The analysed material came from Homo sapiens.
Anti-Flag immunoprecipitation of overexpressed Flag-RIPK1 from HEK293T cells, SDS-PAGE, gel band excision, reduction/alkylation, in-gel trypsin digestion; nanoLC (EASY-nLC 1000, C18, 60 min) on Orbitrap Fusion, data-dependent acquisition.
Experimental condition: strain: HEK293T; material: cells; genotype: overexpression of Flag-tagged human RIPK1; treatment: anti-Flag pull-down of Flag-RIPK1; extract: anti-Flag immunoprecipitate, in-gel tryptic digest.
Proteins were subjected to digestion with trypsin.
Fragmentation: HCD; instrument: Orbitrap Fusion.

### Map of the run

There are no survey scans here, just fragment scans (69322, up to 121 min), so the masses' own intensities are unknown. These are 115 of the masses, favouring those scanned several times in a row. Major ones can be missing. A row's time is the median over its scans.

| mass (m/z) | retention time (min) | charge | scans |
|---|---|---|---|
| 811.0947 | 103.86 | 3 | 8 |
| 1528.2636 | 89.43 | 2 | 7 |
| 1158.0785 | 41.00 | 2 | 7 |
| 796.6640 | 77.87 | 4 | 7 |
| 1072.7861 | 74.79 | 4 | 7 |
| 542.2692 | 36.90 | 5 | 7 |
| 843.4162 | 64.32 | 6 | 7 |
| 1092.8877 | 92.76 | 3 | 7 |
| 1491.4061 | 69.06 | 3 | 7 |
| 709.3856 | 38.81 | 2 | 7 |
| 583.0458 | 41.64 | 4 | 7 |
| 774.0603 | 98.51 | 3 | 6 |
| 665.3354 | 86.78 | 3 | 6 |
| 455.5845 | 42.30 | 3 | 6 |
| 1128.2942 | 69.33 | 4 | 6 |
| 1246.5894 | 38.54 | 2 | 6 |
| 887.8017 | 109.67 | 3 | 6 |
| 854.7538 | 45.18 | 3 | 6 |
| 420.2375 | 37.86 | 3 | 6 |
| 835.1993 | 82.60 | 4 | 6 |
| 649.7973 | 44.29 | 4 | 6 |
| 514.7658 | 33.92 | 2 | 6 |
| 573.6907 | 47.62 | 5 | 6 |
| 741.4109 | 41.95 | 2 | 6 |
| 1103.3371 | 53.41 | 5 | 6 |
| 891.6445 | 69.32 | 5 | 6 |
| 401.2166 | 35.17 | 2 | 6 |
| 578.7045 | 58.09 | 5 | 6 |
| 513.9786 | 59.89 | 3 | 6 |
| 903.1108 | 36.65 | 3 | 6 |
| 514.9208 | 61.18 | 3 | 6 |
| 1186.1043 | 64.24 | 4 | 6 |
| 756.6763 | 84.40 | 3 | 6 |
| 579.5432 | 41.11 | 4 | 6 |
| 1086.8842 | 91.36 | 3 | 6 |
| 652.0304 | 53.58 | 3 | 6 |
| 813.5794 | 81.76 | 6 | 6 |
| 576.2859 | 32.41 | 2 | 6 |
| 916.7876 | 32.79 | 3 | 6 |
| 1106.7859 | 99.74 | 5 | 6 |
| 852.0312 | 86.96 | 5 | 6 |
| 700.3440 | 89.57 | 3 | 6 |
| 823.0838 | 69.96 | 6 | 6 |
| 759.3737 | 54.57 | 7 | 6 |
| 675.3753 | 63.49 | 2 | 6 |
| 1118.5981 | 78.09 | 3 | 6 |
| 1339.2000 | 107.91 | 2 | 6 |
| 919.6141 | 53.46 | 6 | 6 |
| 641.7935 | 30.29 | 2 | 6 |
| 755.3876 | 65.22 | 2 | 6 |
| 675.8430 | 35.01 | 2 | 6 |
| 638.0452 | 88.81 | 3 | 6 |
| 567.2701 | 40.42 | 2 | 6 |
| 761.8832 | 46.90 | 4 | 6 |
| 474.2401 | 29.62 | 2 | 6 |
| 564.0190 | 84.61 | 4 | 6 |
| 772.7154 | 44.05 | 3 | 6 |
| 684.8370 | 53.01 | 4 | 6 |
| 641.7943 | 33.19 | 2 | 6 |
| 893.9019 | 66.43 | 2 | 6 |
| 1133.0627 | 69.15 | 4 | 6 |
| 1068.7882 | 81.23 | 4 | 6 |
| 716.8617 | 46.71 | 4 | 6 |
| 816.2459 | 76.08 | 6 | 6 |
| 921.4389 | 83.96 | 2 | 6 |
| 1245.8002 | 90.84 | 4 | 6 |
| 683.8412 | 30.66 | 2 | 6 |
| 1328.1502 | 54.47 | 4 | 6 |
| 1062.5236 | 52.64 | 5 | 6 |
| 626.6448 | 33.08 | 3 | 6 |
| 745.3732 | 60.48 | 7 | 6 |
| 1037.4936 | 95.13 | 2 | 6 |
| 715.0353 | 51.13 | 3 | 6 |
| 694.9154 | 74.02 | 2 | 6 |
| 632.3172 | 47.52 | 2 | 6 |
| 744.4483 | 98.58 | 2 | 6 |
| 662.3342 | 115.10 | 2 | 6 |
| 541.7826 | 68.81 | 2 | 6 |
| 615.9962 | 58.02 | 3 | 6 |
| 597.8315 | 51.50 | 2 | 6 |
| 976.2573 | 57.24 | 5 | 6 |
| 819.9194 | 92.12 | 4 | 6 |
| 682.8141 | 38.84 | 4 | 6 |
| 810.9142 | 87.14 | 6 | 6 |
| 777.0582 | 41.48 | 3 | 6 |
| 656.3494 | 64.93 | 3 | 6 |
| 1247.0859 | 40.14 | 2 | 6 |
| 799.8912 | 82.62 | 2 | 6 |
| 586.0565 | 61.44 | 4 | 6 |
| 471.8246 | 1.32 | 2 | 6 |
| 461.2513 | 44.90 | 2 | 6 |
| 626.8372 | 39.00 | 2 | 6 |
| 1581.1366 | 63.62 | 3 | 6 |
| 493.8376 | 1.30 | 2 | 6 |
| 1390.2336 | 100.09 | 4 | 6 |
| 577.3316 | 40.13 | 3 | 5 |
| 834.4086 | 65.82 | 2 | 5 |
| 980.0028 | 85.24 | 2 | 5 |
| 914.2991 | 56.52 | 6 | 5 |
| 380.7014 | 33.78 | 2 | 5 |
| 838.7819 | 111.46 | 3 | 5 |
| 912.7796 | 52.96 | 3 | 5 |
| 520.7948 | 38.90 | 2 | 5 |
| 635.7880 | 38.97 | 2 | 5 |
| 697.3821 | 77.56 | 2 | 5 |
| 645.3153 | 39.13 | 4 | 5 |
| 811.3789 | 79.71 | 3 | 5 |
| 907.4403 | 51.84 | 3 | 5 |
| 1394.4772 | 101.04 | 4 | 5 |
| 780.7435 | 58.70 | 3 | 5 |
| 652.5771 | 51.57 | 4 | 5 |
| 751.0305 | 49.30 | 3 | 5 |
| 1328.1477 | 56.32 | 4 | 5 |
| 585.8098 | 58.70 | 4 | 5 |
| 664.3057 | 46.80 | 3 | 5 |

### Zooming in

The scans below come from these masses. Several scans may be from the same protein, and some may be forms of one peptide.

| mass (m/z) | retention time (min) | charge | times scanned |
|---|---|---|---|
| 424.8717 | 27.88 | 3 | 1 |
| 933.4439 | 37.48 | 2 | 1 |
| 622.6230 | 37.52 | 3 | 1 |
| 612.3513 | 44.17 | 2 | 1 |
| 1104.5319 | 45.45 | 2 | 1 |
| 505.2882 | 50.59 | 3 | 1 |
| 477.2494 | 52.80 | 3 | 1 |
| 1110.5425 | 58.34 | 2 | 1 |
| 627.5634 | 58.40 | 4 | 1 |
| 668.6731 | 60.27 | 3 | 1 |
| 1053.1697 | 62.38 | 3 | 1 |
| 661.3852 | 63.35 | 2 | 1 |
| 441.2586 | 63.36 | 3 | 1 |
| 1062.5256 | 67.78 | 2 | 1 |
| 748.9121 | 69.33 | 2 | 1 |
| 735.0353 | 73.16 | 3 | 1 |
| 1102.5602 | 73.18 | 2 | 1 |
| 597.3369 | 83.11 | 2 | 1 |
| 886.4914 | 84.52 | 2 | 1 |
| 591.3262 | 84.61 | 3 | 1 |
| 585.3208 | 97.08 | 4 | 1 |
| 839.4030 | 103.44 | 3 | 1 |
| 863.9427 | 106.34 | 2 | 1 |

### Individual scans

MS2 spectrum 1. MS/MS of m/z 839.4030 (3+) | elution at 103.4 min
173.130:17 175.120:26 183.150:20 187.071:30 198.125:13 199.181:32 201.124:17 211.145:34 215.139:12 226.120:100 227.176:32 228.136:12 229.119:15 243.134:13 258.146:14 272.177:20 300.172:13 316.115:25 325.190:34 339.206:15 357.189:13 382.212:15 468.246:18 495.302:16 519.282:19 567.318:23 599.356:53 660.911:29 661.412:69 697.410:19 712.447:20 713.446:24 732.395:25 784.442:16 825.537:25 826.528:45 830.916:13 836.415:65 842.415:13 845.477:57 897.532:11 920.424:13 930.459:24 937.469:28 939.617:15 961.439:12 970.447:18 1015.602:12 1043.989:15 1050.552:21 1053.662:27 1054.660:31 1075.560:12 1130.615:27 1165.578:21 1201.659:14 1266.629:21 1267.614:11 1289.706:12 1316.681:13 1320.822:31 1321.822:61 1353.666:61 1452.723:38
Putative IDs: unknown

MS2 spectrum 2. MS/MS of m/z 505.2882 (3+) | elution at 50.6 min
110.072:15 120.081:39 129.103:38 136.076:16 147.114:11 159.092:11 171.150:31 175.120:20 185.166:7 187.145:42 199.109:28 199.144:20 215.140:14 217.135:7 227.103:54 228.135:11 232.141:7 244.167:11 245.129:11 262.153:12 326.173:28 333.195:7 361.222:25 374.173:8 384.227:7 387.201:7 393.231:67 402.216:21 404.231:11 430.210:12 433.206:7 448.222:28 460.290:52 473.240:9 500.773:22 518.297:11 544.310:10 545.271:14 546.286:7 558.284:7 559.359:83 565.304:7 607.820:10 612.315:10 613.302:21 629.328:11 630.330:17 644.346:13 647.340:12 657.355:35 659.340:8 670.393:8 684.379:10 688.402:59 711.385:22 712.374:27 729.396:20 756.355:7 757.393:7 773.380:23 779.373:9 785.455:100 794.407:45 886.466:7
Putative IDs:
  QKFPEVPEVVVSR | 99%
Matched peaks: {"785.455": "y7", "559.359": "y5", "393.231": "y7^2+", "688.402": "y6", "227.103": "internal PE", "460.290": "y4", "120.081": "imm(F)", "171.150": "internal VV-CO", "326.173": "internal PEV", "199.109": "internal PE-CO", "712.374": "b6-NH3", "361.222": "y3", "711.385": "b6-H2O", "613.302": "b5-NH3", "175.120": "y1", "199.144": "internal VV", "729.396": "b6", "630.330": "b5", "262.153": "y2", "404.231": "b3", "245.129": "y2-NH3", "612.315": "b5-H2O", "473.240": "internal FPEV", "374.173": "internal FPE", "670.393": "y6-H2O", "384.227": "y7-H2O^2+", "387.201": "b3-NH3"}

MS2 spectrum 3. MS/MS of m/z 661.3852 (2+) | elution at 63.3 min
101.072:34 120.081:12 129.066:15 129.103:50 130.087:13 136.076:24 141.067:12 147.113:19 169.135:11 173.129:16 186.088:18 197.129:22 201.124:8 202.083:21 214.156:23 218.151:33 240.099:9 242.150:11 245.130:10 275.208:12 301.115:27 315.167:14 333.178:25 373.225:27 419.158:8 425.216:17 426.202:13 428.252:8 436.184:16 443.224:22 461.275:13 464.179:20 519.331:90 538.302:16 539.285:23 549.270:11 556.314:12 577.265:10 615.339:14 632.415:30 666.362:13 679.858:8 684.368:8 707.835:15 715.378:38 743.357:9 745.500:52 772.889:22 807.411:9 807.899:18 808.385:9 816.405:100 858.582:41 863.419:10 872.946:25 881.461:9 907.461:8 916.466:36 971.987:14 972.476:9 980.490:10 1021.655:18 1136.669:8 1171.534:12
Putative IDs:
  GGADYILLPFKK | 99%
Matched peaks: {"519.331": "y4", "745.500": "y6", "129.103": "y1-H2O", "858.582": "y7", "632.415": "y5", "301.115": "b4", "373.225": "internal PFK", "136.076": "imm(Y)", "464.179": "b5", "147.113": "y1", "186.088": "b3", "1021.655": "y8", "436.184": "a5", "130.087": "y1-NH3", "120.081": "imm(F)", "275.208": "y2", "549.270": "a6", "577.265": "b6", "1136.669": "y9"}
Probable second peptide in the scan: QISNLQQSISDAEQRGENALKDAK (4+), giving y2 218.151, b2 242.150, y3 333.178, b4 443.224, y4 461.275, b5 556.314, b6 684.368

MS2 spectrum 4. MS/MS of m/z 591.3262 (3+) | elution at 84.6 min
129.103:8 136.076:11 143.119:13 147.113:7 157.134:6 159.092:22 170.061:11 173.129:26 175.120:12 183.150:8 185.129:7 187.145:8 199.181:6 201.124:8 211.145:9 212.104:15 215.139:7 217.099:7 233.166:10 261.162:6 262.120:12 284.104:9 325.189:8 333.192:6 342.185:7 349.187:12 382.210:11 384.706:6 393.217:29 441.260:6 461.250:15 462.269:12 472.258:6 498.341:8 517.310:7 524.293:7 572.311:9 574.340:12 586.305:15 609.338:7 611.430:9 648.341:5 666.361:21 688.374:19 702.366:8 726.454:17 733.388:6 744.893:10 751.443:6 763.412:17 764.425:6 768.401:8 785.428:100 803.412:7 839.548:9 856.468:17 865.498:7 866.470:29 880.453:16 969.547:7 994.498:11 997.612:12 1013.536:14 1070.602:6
Putative IDs:
  FNPIMVTLAPNIQTGR | 99%
Matched peaks: {"785.428": "y7", "393.217": "y7^2+", "688.374": "y6", "856.468": "y8", "461.250": "y4", "262.120": "b2", "175.120": "y1", "574.340": "y5", "325.189": "internal NPI", "768.401": "y7-NH3", "702.366": "b6", "342.185": "internal PIM", "803.412": "b7", "969.547": "y9", "333.192": "y3", "384.706": "y7-NH3^2+", "1070.602": "y10", "472.258": "b4"}
Probable second peptide in the scan: LASALDLPLLR (2+), giving b2 185.129, y4 498.341, y5 611.430, y6 726.454, y9 997.612

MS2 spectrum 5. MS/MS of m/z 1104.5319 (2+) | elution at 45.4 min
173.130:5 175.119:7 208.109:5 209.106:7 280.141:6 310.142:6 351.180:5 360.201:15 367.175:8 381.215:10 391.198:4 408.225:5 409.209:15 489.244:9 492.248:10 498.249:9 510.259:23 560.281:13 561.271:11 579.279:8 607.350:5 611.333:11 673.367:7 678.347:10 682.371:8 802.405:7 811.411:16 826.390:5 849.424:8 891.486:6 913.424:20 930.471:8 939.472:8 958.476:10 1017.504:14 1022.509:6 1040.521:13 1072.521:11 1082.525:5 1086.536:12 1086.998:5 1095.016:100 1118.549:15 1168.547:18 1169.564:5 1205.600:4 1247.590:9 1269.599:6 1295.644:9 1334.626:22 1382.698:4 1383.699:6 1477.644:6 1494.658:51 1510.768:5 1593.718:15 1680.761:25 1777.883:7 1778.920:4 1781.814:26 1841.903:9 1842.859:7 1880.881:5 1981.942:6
Putative IDs:
  AHASPFSGALTPSAPPGPEM(ox)NR | 90%
Matched peaks: {"913.424": "y8", "1168.547": "y11", "1040.521": "b11", "560.281": "b12-H2O^2+", "1841.903": "y18", "1295.644": "b14", "367.175": "b4", "849.424": "y8-CH4SO", "939.472": "b10", "209.106": "b2", "175.119": "y1", "1022.509": "b11-H2O", "280.141": "b3", "1269.599": "y12", "1981.942": "y20-H2O", "1383.699": "y13 M+1", "826.390": "b9", "1205.600": "y12-CH4SO", "1382.698": "y13"}
Probable second peptide in the scan: QPTVTSVC(cam)SETSQELAEGQR (2+), giving y3 360.201, y4 489.244, y6 673.367, y7 802.405, y8 930.471, y9 1017.504, y10 1118.549, y11 1247.590, y12 1334.626, y13 1494.658, y14 1593.718, y15 1680.761, y16 1781.814, y17 1880.881

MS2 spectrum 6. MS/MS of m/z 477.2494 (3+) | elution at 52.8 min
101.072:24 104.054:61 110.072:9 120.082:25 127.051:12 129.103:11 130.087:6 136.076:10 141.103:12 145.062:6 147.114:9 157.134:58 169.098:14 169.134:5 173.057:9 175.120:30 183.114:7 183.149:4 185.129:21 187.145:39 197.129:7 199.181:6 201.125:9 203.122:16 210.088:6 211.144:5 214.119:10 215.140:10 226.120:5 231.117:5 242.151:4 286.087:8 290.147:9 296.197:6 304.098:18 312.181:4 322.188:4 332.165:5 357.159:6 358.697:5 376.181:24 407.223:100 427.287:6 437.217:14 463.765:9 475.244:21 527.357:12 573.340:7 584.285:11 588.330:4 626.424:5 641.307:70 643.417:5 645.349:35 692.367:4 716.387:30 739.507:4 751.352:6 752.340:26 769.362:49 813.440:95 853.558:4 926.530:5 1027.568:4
Putative IDs:
  GDMVTLPAGIYHR | 99%
Matched peaks: {"407.223": "y7^2+", "813.440": "y7", "104.054": "imm(M)", "187.145": "internal TL-CO", "645.349": "y5", "716.387": "y6", "175.120": "y1", "475.244": "y3", "304.098": "b3", "203.122": "internal MV-CO", "169.098": "internal PA", "141.103": "internal PA-CO", "215.140": "internal TL", "136.076": "imm(Y)", "201.125": "internal VT", "110.072": "imm(H)", "173.057": "b2", "463.765": "y8^2+", "286.087": "b3-H2O", "197.129": "internal TL-H2O", "183.114": "internal VT-H2O", "145.062": "a2", "926.530": "y8", "226.120": "internal PAG", "231.117": "internal MV", "358.697": "y6^2+", "211.144": "internal LP", "332.165": "internal MVT", "588.330": "y4", "312.181": "y2", "183.149": "internal LP-CO", "1027.568": "y9", "242.151": "internal AGI"}

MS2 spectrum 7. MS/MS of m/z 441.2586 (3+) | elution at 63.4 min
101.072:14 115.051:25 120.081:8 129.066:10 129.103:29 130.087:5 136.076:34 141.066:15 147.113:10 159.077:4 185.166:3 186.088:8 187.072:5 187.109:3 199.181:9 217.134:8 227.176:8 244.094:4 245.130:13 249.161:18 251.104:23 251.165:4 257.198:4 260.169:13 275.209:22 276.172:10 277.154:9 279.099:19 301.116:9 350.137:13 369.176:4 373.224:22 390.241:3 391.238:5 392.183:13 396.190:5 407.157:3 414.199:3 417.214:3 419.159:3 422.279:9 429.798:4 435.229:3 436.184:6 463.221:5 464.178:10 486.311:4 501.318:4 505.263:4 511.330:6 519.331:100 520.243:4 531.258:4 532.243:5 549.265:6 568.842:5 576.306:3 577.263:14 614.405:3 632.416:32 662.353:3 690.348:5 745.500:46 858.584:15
Same neutral mass as scan 3, at another charge and at about the same time. The peaks in common include that scan's b5, b6, y1, y2, y4, y5, y6 and y7.
Putative IDs:
  GGADYILLPFKK | 99%
Matched peaks: {"519.331": "y4", "745.500": "y6", "136.076": "imm(Y)", "632.416": "y5", "129.103": "y1-H2O", "115.051": "b2", "251.104": "internal DY-CO", "275.209": "y2", "373.224": "internal PFK", "279.099": "internal DY", "249.161": "internal YI-CO", "858.584": "y7", "101.072": "internal GA-CO", "577.263": "b6", "392.183": "internal DYI", "260.169": "y4^2+", "245.130": "internal PF", "350.137": "internal ADY", "147.113": "y1", "464.178": "b5", "129.066": "internal GA", "276.172": "internal FK", "301.116": "b4", "422.279": "y3", "277.154": "internal YI", "199.181": "internal IL-CO", "217.134": "internal PF-CO", "186.088": "b3", "120.081": "imm(F)", "227.176": "internal IL", "549.265": "a6", "436.184": "a5", "511.330": "y8^2+", "187.072": "internal AD", "568.842": "y9^2+", "690.348": "b7", "463.221": "internal ADYI", "130.087": "y1-NH3", "501.318": "y4-H2O", "257.198": "y2-H2O", "429.798": "y7^2+", "244.094": "internal GAD", "486.311": "internal LPFK", "159.077": "internal AD-CO", "390.241": "internal YIL", "662.353": "a7", "407.157": "internal GADY"}

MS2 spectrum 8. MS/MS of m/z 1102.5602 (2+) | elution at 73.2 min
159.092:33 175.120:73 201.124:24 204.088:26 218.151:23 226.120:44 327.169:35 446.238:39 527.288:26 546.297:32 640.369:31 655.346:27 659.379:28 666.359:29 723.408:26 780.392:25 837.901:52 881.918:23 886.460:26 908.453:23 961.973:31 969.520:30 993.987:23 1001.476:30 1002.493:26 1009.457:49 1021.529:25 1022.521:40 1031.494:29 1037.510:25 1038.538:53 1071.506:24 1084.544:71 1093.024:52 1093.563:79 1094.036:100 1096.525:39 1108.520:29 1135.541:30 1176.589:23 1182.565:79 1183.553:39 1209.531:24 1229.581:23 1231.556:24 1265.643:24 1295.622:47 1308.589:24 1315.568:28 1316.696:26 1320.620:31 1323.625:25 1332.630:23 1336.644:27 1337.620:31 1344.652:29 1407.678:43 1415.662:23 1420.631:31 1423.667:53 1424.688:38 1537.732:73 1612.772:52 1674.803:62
Putative IDs:
  SIQSLHNQIC(cam)SFEIEIER via the M+1 peak | 99%
Matched peaks: {"1182.565": "y9", "1537.732": "y12", "175.120": "y1", "1674.803": "y13", "1423.667": "y11", "837.901": "y13^2+", "1093.024": "p-H2O^2+", "1295.622": "y10", "1022.521": "y8", "546.297": "y4", "666.359": "b6", "659.379": "y5", "780.392": "b7", "1021.529": "b9", "201.124": "b2", "908.453": "b8", "1415.662": "b12"}

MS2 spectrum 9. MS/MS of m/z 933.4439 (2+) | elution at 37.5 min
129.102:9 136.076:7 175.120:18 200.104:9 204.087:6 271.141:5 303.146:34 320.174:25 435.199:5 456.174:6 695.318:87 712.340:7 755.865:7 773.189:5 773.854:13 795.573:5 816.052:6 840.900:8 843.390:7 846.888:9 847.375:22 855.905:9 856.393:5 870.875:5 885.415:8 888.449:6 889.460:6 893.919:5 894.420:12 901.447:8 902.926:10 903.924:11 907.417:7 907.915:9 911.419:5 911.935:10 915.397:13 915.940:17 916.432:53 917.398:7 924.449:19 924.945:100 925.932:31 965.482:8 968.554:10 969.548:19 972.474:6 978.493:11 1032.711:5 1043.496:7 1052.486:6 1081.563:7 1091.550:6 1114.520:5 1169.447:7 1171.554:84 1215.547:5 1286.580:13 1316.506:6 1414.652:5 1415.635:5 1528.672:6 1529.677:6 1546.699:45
Putative IDs:
  YRPYDGAASAYAQNYR | 90%
Matched peaks: {"695.318": "b5", "1171.554": "y11", "1546.699": "y14", "303.146": "b2-NH3", "320.174": "b2", "175.120": "y1", "773.854": "y14^2+", "1286.580": "b12", "894.420": "b8", "200.104": "internal AQ", "843.390": "y15-NH3^2+", "1043.496": "y9", "136.076": "imm(Y)", "1529.677": "y14-NH3", "1052.486": "b10", "1215.547": "b11", "1414.652": "b13", "435.199": "y3-NH3"}

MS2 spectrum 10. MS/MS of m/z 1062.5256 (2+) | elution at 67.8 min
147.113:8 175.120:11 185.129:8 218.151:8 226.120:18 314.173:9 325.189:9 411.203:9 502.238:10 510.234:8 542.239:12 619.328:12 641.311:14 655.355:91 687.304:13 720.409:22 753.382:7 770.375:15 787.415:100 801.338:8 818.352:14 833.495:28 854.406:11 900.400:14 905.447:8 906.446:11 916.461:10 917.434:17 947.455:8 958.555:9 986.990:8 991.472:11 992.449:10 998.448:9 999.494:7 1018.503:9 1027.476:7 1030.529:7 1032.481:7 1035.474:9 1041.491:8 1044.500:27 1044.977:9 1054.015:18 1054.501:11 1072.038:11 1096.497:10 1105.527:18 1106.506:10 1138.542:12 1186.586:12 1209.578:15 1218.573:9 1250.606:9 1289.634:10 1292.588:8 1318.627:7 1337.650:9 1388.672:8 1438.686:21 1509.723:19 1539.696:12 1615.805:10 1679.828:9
Putative IDs:
  LAEMGLATQAFHYC(cam)EAIAK | 99%
Matched peaks: {"787.415": "b8", "1438.686": "y12", "1509.723": "y13", "1054.015": "p-NH3^2+", "1209.578": "y10", "1138.542": "y9", "991.472": "y8", "854.406": "y7", "502.238": "b5", "1337.650": "y11", "314.173": "b3", "1679.828": "y15", "218.151": "y2", "147.113": "y1", "185.129": "b2"}

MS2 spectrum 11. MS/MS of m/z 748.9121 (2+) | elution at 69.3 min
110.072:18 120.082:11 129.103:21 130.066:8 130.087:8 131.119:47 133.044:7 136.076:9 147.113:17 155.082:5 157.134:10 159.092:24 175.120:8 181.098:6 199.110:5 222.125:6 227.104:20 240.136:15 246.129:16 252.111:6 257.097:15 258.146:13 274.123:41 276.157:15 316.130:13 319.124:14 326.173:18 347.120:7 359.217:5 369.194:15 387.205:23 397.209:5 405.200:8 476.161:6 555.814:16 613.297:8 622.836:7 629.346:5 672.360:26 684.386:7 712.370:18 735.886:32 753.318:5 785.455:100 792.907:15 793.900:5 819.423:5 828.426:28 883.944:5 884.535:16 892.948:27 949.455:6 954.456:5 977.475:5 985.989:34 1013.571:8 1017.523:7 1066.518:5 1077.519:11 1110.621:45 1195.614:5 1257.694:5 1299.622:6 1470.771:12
Against scan 2, the neutral mass is about 17.03 Da lighter. Shared peaks include scan 2's y1 and y7. Shifted by that mass: that scan's b3 to 387.205, b5 to 613.297, b6 to 712.370.
Putative IDs:
  (pyro)-QKFPEVPEVVVSR | 99%
Matched peaks: {"785.455": "y7", "1110.621": "y10", "387.205": "b3", "712.370": "b6", "326.173": "internal PEV", "555.814": "y10^2+", "369.194": "b3-H2O", "240.136": "b2", "120.082": "imm(F)", "1013.571": "y9", "613.297": "b5", "175.120": "y1", "684.386": "y12-H2O^2+", "222.125": "b2-H2O", "629.346": "y11^2+", "1257.694": "y11"}

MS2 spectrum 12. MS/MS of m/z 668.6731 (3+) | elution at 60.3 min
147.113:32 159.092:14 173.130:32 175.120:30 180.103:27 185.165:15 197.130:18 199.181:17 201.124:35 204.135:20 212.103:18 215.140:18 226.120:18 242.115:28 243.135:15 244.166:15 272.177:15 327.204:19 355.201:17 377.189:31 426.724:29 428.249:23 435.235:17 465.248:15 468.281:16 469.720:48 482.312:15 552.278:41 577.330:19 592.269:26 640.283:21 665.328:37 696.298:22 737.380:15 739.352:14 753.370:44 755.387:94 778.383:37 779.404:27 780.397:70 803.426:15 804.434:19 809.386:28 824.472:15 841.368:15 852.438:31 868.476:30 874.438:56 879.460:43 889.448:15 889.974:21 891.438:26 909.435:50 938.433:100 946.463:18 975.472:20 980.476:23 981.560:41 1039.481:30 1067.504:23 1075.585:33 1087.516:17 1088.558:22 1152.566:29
Putative IDs:
  LPNFGSHVLTPAEM(ox)EAFK | 90%
Matched peaks: {"938.433": "y8", "874.438": "y8-CH4SO", "469.720": "y8^2+", "753.370": "b7", "147.113": "y1", "377.189": "b7^2+", "852.438": "b8", "1039.481": "y9", "1152.566": "y10", "426.724": "b8^2+", "640.283": "internal PNFGSH"}

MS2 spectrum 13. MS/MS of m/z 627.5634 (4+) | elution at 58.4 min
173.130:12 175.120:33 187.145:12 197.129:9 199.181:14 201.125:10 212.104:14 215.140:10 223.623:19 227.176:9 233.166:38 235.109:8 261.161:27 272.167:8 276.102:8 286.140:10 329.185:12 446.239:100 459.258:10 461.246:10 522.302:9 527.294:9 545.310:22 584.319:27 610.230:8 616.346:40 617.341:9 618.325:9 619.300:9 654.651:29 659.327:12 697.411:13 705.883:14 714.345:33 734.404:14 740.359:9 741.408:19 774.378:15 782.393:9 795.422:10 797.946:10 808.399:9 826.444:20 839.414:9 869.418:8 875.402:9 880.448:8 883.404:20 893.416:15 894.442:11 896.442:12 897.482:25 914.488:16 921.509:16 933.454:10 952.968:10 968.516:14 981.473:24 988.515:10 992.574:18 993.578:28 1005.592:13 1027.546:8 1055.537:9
Putative IDs:
  LFVGEPVW(diox)TAYNRPADHFEAR | 40%
Matched peaks: {"233.166": "a2", "175.120": "y1", "654.651": "y16^3+", "261.161": "b2", "981.473": "y16^2+", "883.404": "y14^2+", "774.378": "y13^2+", "659.327": "y5"}

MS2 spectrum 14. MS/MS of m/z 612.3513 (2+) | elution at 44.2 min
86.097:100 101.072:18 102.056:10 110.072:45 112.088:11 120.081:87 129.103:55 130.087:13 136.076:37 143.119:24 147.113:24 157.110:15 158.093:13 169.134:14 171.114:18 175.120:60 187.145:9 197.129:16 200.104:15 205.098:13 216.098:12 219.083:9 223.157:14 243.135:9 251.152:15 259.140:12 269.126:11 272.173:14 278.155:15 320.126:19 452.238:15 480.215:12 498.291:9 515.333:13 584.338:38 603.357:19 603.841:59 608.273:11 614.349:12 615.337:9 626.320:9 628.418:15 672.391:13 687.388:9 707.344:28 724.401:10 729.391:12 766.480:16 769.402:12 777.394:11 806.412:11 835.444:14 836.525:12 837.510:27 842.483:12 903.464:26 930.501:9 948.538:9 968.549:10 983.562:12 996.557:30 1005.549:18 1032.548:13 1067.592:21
Putative IDs:
  RAPYIAYLTR | 99%
Matched peaks: {"86.097": "imm(L/I)", "175.120": "y1", "603.841": "p-NH3^2+", "136.076": "imm(Y)", "996.557": "y8", "1067.592": "y9", "157.110": "y1-H2O", "835.444": "b7", "158.093": "y1-NH3", "672.391": "b6", "1032.548": "b9-NH3", "259.140": "y2-NH3", "112.088": "imm(R-NH3)", "948.538": "b8"}

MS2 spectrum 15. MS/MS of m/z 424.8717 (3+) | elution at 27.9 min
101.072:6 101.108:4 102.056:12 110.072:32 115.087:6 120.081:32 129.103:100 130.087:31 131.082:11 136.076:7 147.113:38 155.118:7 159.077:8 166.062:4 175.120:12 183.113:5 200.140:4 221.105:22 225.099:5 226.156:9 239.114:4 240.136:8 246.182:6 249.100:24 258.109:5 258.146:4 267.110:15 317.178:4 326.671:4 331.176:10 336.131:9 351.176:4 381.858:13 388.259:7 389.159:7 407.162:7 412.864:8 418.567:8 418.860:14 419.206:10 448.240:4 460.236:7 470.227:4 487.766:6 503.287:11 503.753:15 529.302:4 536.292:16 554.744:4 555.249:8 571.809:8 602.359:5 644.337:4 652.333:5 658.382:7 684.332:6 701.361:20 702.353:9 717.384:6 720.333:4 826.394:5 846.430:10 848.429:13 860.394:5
Putative IDs:
  EHSAFGDRPEK | 99%
Matched peaks: {"129.103": "y1-H2O", "147.113": "y1", "120.081": "imm(F)", "110.072": "imm(H)", "130.087": "y1-NH3", "249.100": "b2-H2O", "701.361": "y6", "503.753": "y9^2+", "267.110": "b2", "381.858": "y10^3+", "848.429": "y7", "102.056": "a1", "131.082": "internal SA-CO", "336.131": "b3-H2O", "159.077": "internal SA", "460.236": "y8^2+", "684.332": "y6-NH3", "225.099": "internal HS", "554.744": "b10-H2O^2+", "644.337": "y5", "239.114": "a2", "101.108": "imm(K)", "258.146": "y2-H2O"}

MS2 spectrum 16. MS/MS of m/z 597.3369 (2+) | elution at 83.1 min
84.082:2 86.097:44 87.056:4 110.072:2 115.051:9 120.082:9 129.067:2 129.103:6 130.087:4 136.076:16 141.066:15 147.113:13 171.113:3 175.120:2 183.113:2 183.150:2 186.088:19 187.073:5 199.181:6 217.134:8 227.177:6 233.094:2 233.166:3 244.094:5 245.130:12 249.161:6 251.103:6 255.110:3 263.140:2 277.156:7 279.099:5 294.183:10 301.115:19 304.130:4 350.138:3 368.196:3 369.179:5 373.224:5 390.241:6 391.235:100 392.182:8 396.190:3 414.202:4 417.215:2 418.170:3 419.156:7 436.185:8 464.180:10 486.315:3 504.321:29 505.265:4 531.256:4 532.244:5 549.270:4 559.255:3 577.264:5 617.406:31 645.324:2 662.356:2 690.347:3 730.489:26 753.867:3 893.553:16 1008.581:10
Compared with scan 7, the neutral mass is about 128.09 Da lighter. Recurring here: that scan's b2, b3, b4, b5, b6, b7 and y1. Shifted by that mass: that scan's y3 to 294.183 (y2 here), y4 to 391.235 (y3 here), y5 to 504.321 (y4 here), y6 to 617.406 (y5 here), y7 to 730.489 (y6 here).
Putative IDs:
  GGADYILLPFK | 99%
Matched peaks: {"391.235": "y3", "86.097": "imm(L/I)", "617.406": "y5", "504.321": "y4", "730.489": "y6", "186.088": "b3", "301.115": "b4", "136.076": "imm(Y)", "893.553": "y7", "147.113": "y1", "245.130": "internal PF", "294.183": "y2", "1008.581": "y8", "464.180": "b5", "115.051": "b2", "120.082": "imm(F)", "217.134": "internal PF-CO", "392.182": "internal DYI", "436.185": "a5", "277.156": "y2-NH3", "129.103": "y1-H2O", "227.177": "internal IL", "199.181": "internal IL-CO", "390.241": "internal YIL", "251.103": "internal DY-CO", "577.264": "b6", "279.099": "internal DY", "187.073": "internal AD", "244.094": "internal GAD", "373.224": "y3-H2O", "505.265": "internal DYIL", "549.270": "a6", "130.087": "y1-NH3", "87.056": "a2", "690.347": "b7", "350.138": "internal ADY", "559.255": "b6-H2O", "662.356": "a7", "129.067": "internal GA", "84.082": "imm(K-NH3)"}

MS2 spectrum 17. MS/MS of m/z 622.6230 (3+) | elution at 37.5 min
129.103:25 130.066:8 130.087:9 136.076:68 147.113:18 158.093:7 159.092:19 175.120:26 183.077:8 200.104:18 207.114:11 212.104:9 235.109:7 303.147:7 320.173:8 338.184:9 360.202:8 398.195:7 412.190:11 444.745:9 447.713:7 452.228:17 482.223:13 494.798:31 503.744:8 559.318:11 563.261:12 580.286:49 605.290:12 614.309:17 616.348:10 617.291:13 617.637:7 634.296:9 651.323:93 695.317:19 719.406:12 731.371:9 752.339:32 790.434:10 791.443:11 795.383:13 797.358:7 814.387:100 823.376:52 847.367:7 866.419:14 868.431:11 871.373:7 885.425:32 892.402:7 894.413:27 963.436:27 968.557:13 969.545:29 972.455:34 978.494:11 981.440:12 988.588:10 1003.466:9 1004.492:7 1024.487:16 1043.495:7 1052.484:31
The same neutral mass as scan 9, in a different charge state and at about the same time. The peaks in common include scan 9's b2, b5, b8, b10, y1 and y9.
Putative IDs:
  YRPYDGAASAYAQNYR | 90%
Matched peaks: {"814.387": "y6", "651.323": "y5", "136.076": "imm(Y)", "823.376": "b7", "580.286": "b4", "972.455": "y8", "752.339": "b6", "885.425": "y7", "1052.484": "b10", "894.413": "b8", "963.436": "b9-H2O", "175.120": "y1", "695.317": "b5", "200.104": "internal AQ", "452.228": "y3", "1024.487": "a10", "866.419": "a8", "482.223": "b9-H2O^2+", "795.383": "a7", "563.261": "b4-NH3", "981.440": "b9", "412.190": "b7^2+", "207.114": "internal AY-CO", "634.296": "y5-NH3", "338.184": "y2", "320.173": "b2", "303.147": "b2-NH3", "447.713": "b8^2+", "235.109": "internal AY", "158.093": "y1-NH3", "1043.495": "y9", "797.358": "y6-NH3"}

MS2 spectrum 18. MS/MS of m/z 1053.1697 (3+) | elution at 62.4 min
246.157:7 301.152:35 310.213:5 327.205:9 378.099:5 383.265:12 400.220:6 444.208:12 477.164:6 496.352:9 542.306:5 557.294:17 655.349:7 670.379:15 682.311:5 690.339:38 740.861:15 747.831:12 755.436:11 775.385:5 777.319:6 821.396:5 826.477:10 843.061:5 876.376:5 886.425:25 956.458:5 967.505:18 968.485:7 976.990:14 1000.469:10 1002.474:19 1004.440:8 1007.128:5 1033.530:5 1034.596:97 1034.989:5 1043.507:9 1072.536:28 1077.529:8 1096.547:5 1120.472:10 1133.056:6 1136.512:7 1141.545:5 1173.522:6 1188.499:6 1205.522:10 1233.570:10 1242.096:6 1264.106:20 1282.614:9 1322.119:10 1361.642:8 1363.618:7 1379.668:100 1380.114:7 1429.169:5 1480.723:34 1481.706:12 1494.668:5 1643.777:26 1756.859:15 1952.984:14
Putative IDs:
  SNVVDDM(ox)VQSNPVLYTPGEEPDHC(cam)VVIK | 99%
Matched peaks: {"1379.668": "y12", "690.339": "y12^2+", "301.152": "b3", "1480.723": "y13", "1643.777": "y14", "967.505": "y8", "1756.859": "y15", "740.861": "y13^2+", "976.990": "y17^2+", "1952.984": "y17", "755.436": "y6", "1322.119": "y23^2+", "1205.522": "b11", "1282.614": "y11", "1361.642": "y12-H2O", "1004.440": "b9", "1077.529": "y19^2+", "968.485": "y17-NH3^2+", "477.164": "internal VDDM(ox)", "1188.499": "b11-NH3", "400.220": "b4", "1133.056": "y20-NH3^2+", "777.319": "b7", "1096.547": "y9", "876.376": "b8", "378.099": "internal DDM(ox)", "1141.545": "y20^2+", "1429.169": "y25^2+", "310.213": "internal PVL"}

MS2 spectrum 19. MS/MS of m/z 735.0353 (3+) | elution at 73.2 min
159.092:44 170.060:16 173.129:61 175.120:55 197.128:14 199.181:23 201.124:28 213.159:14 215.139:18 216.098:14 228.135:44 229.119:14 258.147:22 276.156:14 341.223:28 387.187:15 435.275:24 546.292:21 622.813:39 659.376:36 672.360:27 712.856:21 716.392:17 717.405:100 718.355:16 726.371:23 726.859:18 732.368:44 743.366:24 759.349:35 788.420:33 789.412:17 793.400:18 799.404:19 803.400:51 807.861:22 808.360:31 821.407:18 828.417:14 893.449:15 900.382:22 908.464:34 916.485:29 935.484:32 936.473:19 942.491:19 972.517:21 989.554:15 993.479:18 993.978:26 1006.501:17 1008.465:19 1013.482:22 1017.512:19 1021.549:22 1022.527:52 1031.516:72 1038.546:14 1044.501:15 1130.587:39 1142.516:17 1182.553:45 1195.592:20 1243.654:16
Putative IDs:
  SIQSLHNQIC(cam)SFEIEIER | 99%
Matched peaks: {"173.129": "a2", "175.120": "y1", "1022.527": "y8", "1182.553": "y9", "659.376": "y5", "908.464": "b8", "788.420": "y6", "935.484": "y7", "201.124": "b2", "993.978": "y16-NH3^2+ M+1", "1021.549": "b9", "546.292": "y4", "993.479": "y16-NH3^2+"}
Probable second peptide in the scan: LNLVDLAGSENIGR (2+), giving b2 228.135, b3 341.223, y7 732.368, y8 803.400, y9 916.485, y10 1031.516, y11 1130.587

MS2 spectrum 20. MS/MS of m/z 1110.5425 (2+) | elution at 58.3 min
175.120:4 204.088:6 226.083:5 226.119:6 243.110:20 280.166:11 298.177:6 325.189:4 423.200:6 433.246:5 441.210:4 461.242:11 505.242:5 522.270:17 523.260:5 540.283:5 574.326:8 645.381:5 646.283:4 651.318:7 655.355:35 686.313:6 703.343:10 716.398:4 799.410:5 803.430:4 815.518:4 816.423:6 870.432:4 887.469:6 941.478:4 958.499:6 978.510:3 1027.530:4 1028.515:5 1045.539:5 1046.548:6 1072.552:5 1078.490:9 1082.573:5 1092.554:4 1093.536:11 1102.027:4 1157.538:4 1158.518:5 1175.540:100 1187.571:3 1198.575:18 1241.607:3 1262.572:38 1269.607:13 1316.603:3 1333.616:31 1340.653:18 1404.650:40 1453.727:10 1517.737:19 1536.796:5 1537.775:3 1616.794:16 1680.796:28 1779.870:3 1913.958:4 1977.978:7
Putative IDs:
  NQPTVYIAASPPNTDELM(ox)SR | 99%
Matched peaks: {"1175.540": "y10", "1404.650": "y13", "1262.572": "y11", "1333.616": "y12", "1680.796": "y15", "243.110": "b2", "1517.737": "y14", "1340.653": "y13-CH4SO", "1198.575": "y11-CH4SO", "522.270": "y4", "1616.794": "y15-CH4SO", "1269.607": "y12-CH4SO", "461.242": "internal PTVY", "280.166": "internal PTV-H2O", "703.343": "b6", "1453.727": "y14-CH4SO", "1078.490": "y9", "574.326": "internal PTVYI", "1977.978": "y18", "651.318": "y5", "958.499": "b9", "686.313": "b6-NH3", "226.119": "internal QP", "816.423": "b7", "298.177": "internal PTV", "423.200": "b4-H2O", "1046.548": "b10 M+1", "887.469": "b8", "1045.539": "b10", "799.410": "b7-NH3", "505.242": "y4-NH3", "540.283": "b5", "1158.518": "y10-NH3", "226.083": "b2-NH3", "523.260": "b5-NH3", "1028.515": "b10-NH3", "870.432": "b8-NH3", "1157.538": "y10-H2O", "941.478": "b9-NH3", "175.120": "y1", "441.210": "b4", "1027.530": "b10-H2O", "1102.027": "p-NH3^2+", "1779.870": "y16"}

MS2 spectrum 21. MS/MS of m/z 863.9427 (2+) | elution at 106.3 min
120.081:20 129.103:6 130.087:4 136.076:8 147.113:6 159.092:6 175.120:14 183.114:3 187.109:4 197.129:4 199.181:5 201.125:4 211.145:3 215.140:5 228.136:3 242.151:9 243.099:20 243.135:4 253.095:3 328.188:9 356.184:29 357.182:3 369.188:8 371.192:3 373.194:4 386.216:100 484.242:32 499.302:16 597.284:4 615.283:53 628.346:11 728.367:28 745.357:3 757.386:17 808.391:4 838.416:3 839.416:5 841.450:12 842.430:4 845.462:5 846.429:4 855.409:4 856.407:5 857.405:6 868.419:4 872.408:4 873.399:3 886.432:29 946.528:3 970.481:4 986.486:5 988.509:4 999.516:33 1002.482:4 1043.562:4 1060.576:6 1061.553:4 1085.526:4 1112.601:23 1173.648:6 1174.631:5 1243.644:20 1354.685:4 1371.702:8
Putative IDs:
  (ac)-AELQMLLEEEIPGGR | 99%
Matched peaks: {"386.216": "y4", "615.283": "b5", "999.516": "y9", "484.242": "b4", "886.432": "y8", "356.184": "b3", "728.367": "b6", "1112.601": "y10", "243.099": "b2", "1243.644": "y11", "757.386": "y7", "499.302": "y5", "175.120": "y1", "841.450": "b7", "628.346": "y6", "328.188": "a3", "242.151": "internal LQ", "1371.702": "y12", "369.188": "y4-NH3", "215.140": "internal EL-CO", "243.135": "internal EL", "373.194": "internal LQM", "1354.685": "y12-NH3", "868.419": "y8-H2O", "211.145": "internal IP", "371.192": "internal ELQ"}

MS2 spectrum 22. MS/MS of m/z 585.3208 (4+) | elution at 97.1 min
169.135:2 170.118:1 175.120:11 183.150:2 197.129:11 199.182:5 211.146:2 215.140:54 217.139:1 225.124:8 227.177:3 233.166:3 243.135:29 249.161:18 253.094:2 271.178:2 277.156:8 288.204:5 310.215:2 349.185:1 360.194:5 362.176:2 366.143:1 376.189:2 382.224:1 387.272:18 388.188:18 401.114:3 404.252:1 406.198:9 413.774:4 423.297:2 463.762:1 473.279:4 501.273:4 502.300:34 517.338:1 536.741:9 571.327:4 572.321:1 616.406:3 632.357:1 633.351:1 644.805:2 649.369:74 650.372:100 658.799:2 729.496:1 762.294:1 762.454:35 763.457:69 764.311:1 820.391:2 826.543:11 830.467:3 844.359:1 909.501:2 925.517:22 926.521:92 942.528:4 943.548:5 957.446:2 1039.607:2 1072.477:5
Putative IDs:
  DHPDHELIDPFPVPLVIIGSK | 90%
Matched peaks: {"826.543": "y8", "536.741": "b9^2+", "1072.477": "b9", "413.774": "y8^2+", "616.406": "y6", "253.094": "b2", "658.799": "b11^2+", "957.446": "b8", "366.143": "b6^2+", "517.338": "y5", "404.252": "y4", "844.359": "b7", "729.496": "y7"}
Probable second peptide in the scan: ELYLFDVLR (2+), giving y1 175.120, b2 243.135, y2 288.204, y3 387.272, b3 406.198, y4 502.300, y5 649.369, y6 762.454, y7 925.517

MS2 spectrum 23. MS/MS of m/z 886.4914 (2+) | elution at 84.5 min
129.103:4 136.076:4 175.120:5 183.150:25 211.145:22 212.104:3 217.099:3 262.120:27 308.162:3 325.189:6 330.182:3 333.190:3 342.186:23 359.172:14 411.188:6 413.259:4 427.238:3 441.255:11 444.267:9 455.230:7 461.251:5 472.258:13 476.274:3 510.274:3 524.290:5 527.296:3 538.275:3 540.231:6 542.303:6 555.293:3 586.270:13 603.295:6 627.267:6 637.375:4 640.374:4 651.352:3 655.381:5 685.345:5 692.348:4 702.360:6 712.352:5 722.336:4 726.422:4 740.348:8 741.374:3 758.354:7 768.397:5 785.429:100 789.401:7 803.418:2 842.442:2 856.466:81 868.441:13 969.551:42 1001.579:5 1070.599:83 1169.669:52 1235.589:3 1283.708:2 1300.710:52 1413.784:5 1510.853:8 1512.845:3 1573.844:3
The same neutral mass as scan 4, in a different charge state and at about the same time. Shared peaks include scan 4's b7, y1, y3, y4, y7, y8, y9 and y10.
Putative IDs:
  FNPIMVTLAPNIQTGR | 90%
Matched peaks: {"785.429": "y7", "1070.599": "y10", "856.466": "y8", "1169.669": "y11", "1300.710": "y12", "969.551": "y9", "262.120": "b2", "183.150": "internal PI-CO", "342.186": "internal PIM", "211.145": "internal PI", "359.172": "b3", "472.258": "b4", "586.270": "b5-NH3", "441.255": "internal PIMV", "1510.853": "y14", "455.230": "b4-NH3", "603.295": "b5", "542.303": "internal PIMVT", "702.360": "b6", "325.189": "internal NPI", "461.251": "y4", "685.345": "b6-NH3", "1413.784": "y13", "175.120": "y1", "768.397": "y7-NH3", "333.190": "y3", "527.296": "y10-NH3^2+", "212.104": "internal NP", "476.274": "y9-H2O^2+", "803.418": "b7"}

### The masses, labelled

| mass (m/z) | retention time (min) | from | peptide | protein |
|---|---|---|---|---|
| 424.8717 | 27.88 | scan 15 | EHSAFGDRPEK | SEC16A |
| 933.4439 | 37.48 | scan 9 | YRPYDGAASAYAQNYR | SEC16A |
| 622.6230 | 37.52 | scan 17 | YRPYDGAASAYAQNYR | SEC16A |
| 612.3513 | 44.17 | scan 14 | RAPYIAYLTR | GAPVD1 |
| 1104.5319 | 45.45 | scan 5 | AHASPFSGALTPSAPPGPEM(ox)NR | SEC16A |
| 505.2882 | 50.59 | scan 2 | QKFPEVPEVVVSR | TAB2 |
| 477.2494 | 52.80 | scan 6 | GDMVTLPAGIYHR | ADI1 |
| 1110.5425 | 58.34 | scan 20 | NQPTVYIAASPPNTDELM(ox)SR | TAB2 |
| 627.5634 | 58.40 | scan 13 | LFVGEPVW(diox)TAYNRPADHFEAR (only a guess) | ADI1, if the peptide is right |
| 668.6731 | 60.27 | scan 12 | LPNFGSHVLTPAEM(ox)EAFK | GAPVD1 |
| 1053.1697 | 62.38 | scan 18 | SNVVDDM(ox)VQSNPVLYTPGEEPDHC(cam)VVIK | ISYNA1 |
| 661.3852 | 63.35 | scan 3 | GGADYILLPFKK | CASP8 |
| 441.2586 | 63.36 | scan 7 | GGADYILLPFKK | CASP8 |
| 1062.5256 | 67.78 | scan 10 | LAEMGLATQAFHYC(cam)EAIAK | SEC16A |
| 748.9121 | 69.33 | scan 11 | (pyro)-QKFPEVPEVVVSR | TAB2 |
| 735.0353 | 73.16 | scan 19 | SIQSLHNQIC(cam)SFEIEIER | TRAF3 |
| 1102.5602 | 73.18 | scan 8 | SIQSLHNQIC(cam)SFEIEIER via the M+1 peak | TRAF3 |
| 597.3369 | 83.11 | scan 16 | GGADYILLPFK | CASP8 |
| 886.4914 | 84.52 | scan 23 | FNPIMVTLAPNIQTGR | TAB2 |
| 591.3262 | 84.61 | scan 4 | FNPIMVTLAPNIQTGR | TAB2 |
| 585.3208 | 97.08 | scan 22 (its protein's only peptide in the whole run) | DHPDHELIDPFPVPLVIIGSK | DYNC2LI1 (rests on one peptide) |
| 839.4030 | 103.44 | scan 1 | unknown | - |
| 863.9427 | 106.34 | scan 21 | (ac)-AELQMLLEEEIPGGR | ABI2 |

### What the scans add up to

- Scans 2, 4, 11, 20 and 23: 3 peptides of TGF-beta-activated kinase 1 and MAP3K7-binding protein 2 (TAB2, Q9NYJ8). These scans cover residues 18-30, 174-189 and 363-382 of its 693 residues.
- Scans 3, 7 and 16: 2 peptides of Isoform 9 of Caspase-8 (CASP8, Q14790-9). These scans cover residues 48-59 of its 538 residues.
- Scans 5, 9, 10, 15 and 17: 4 peptides of Protein transport protein Sec16A (SEC16A, O15027). These scans cover residues 119-140, 1199-1214, 1303-1313 and 1813-1831 of its 2357 residues.
- Scans 12 and 14: 2 peptides of GTPase-activating protein and VPS9 domain-containing protein 1 (GAPVD1, Q14C86). These scans cover residues 871-888 and 1210-1219 of its 1478 residues.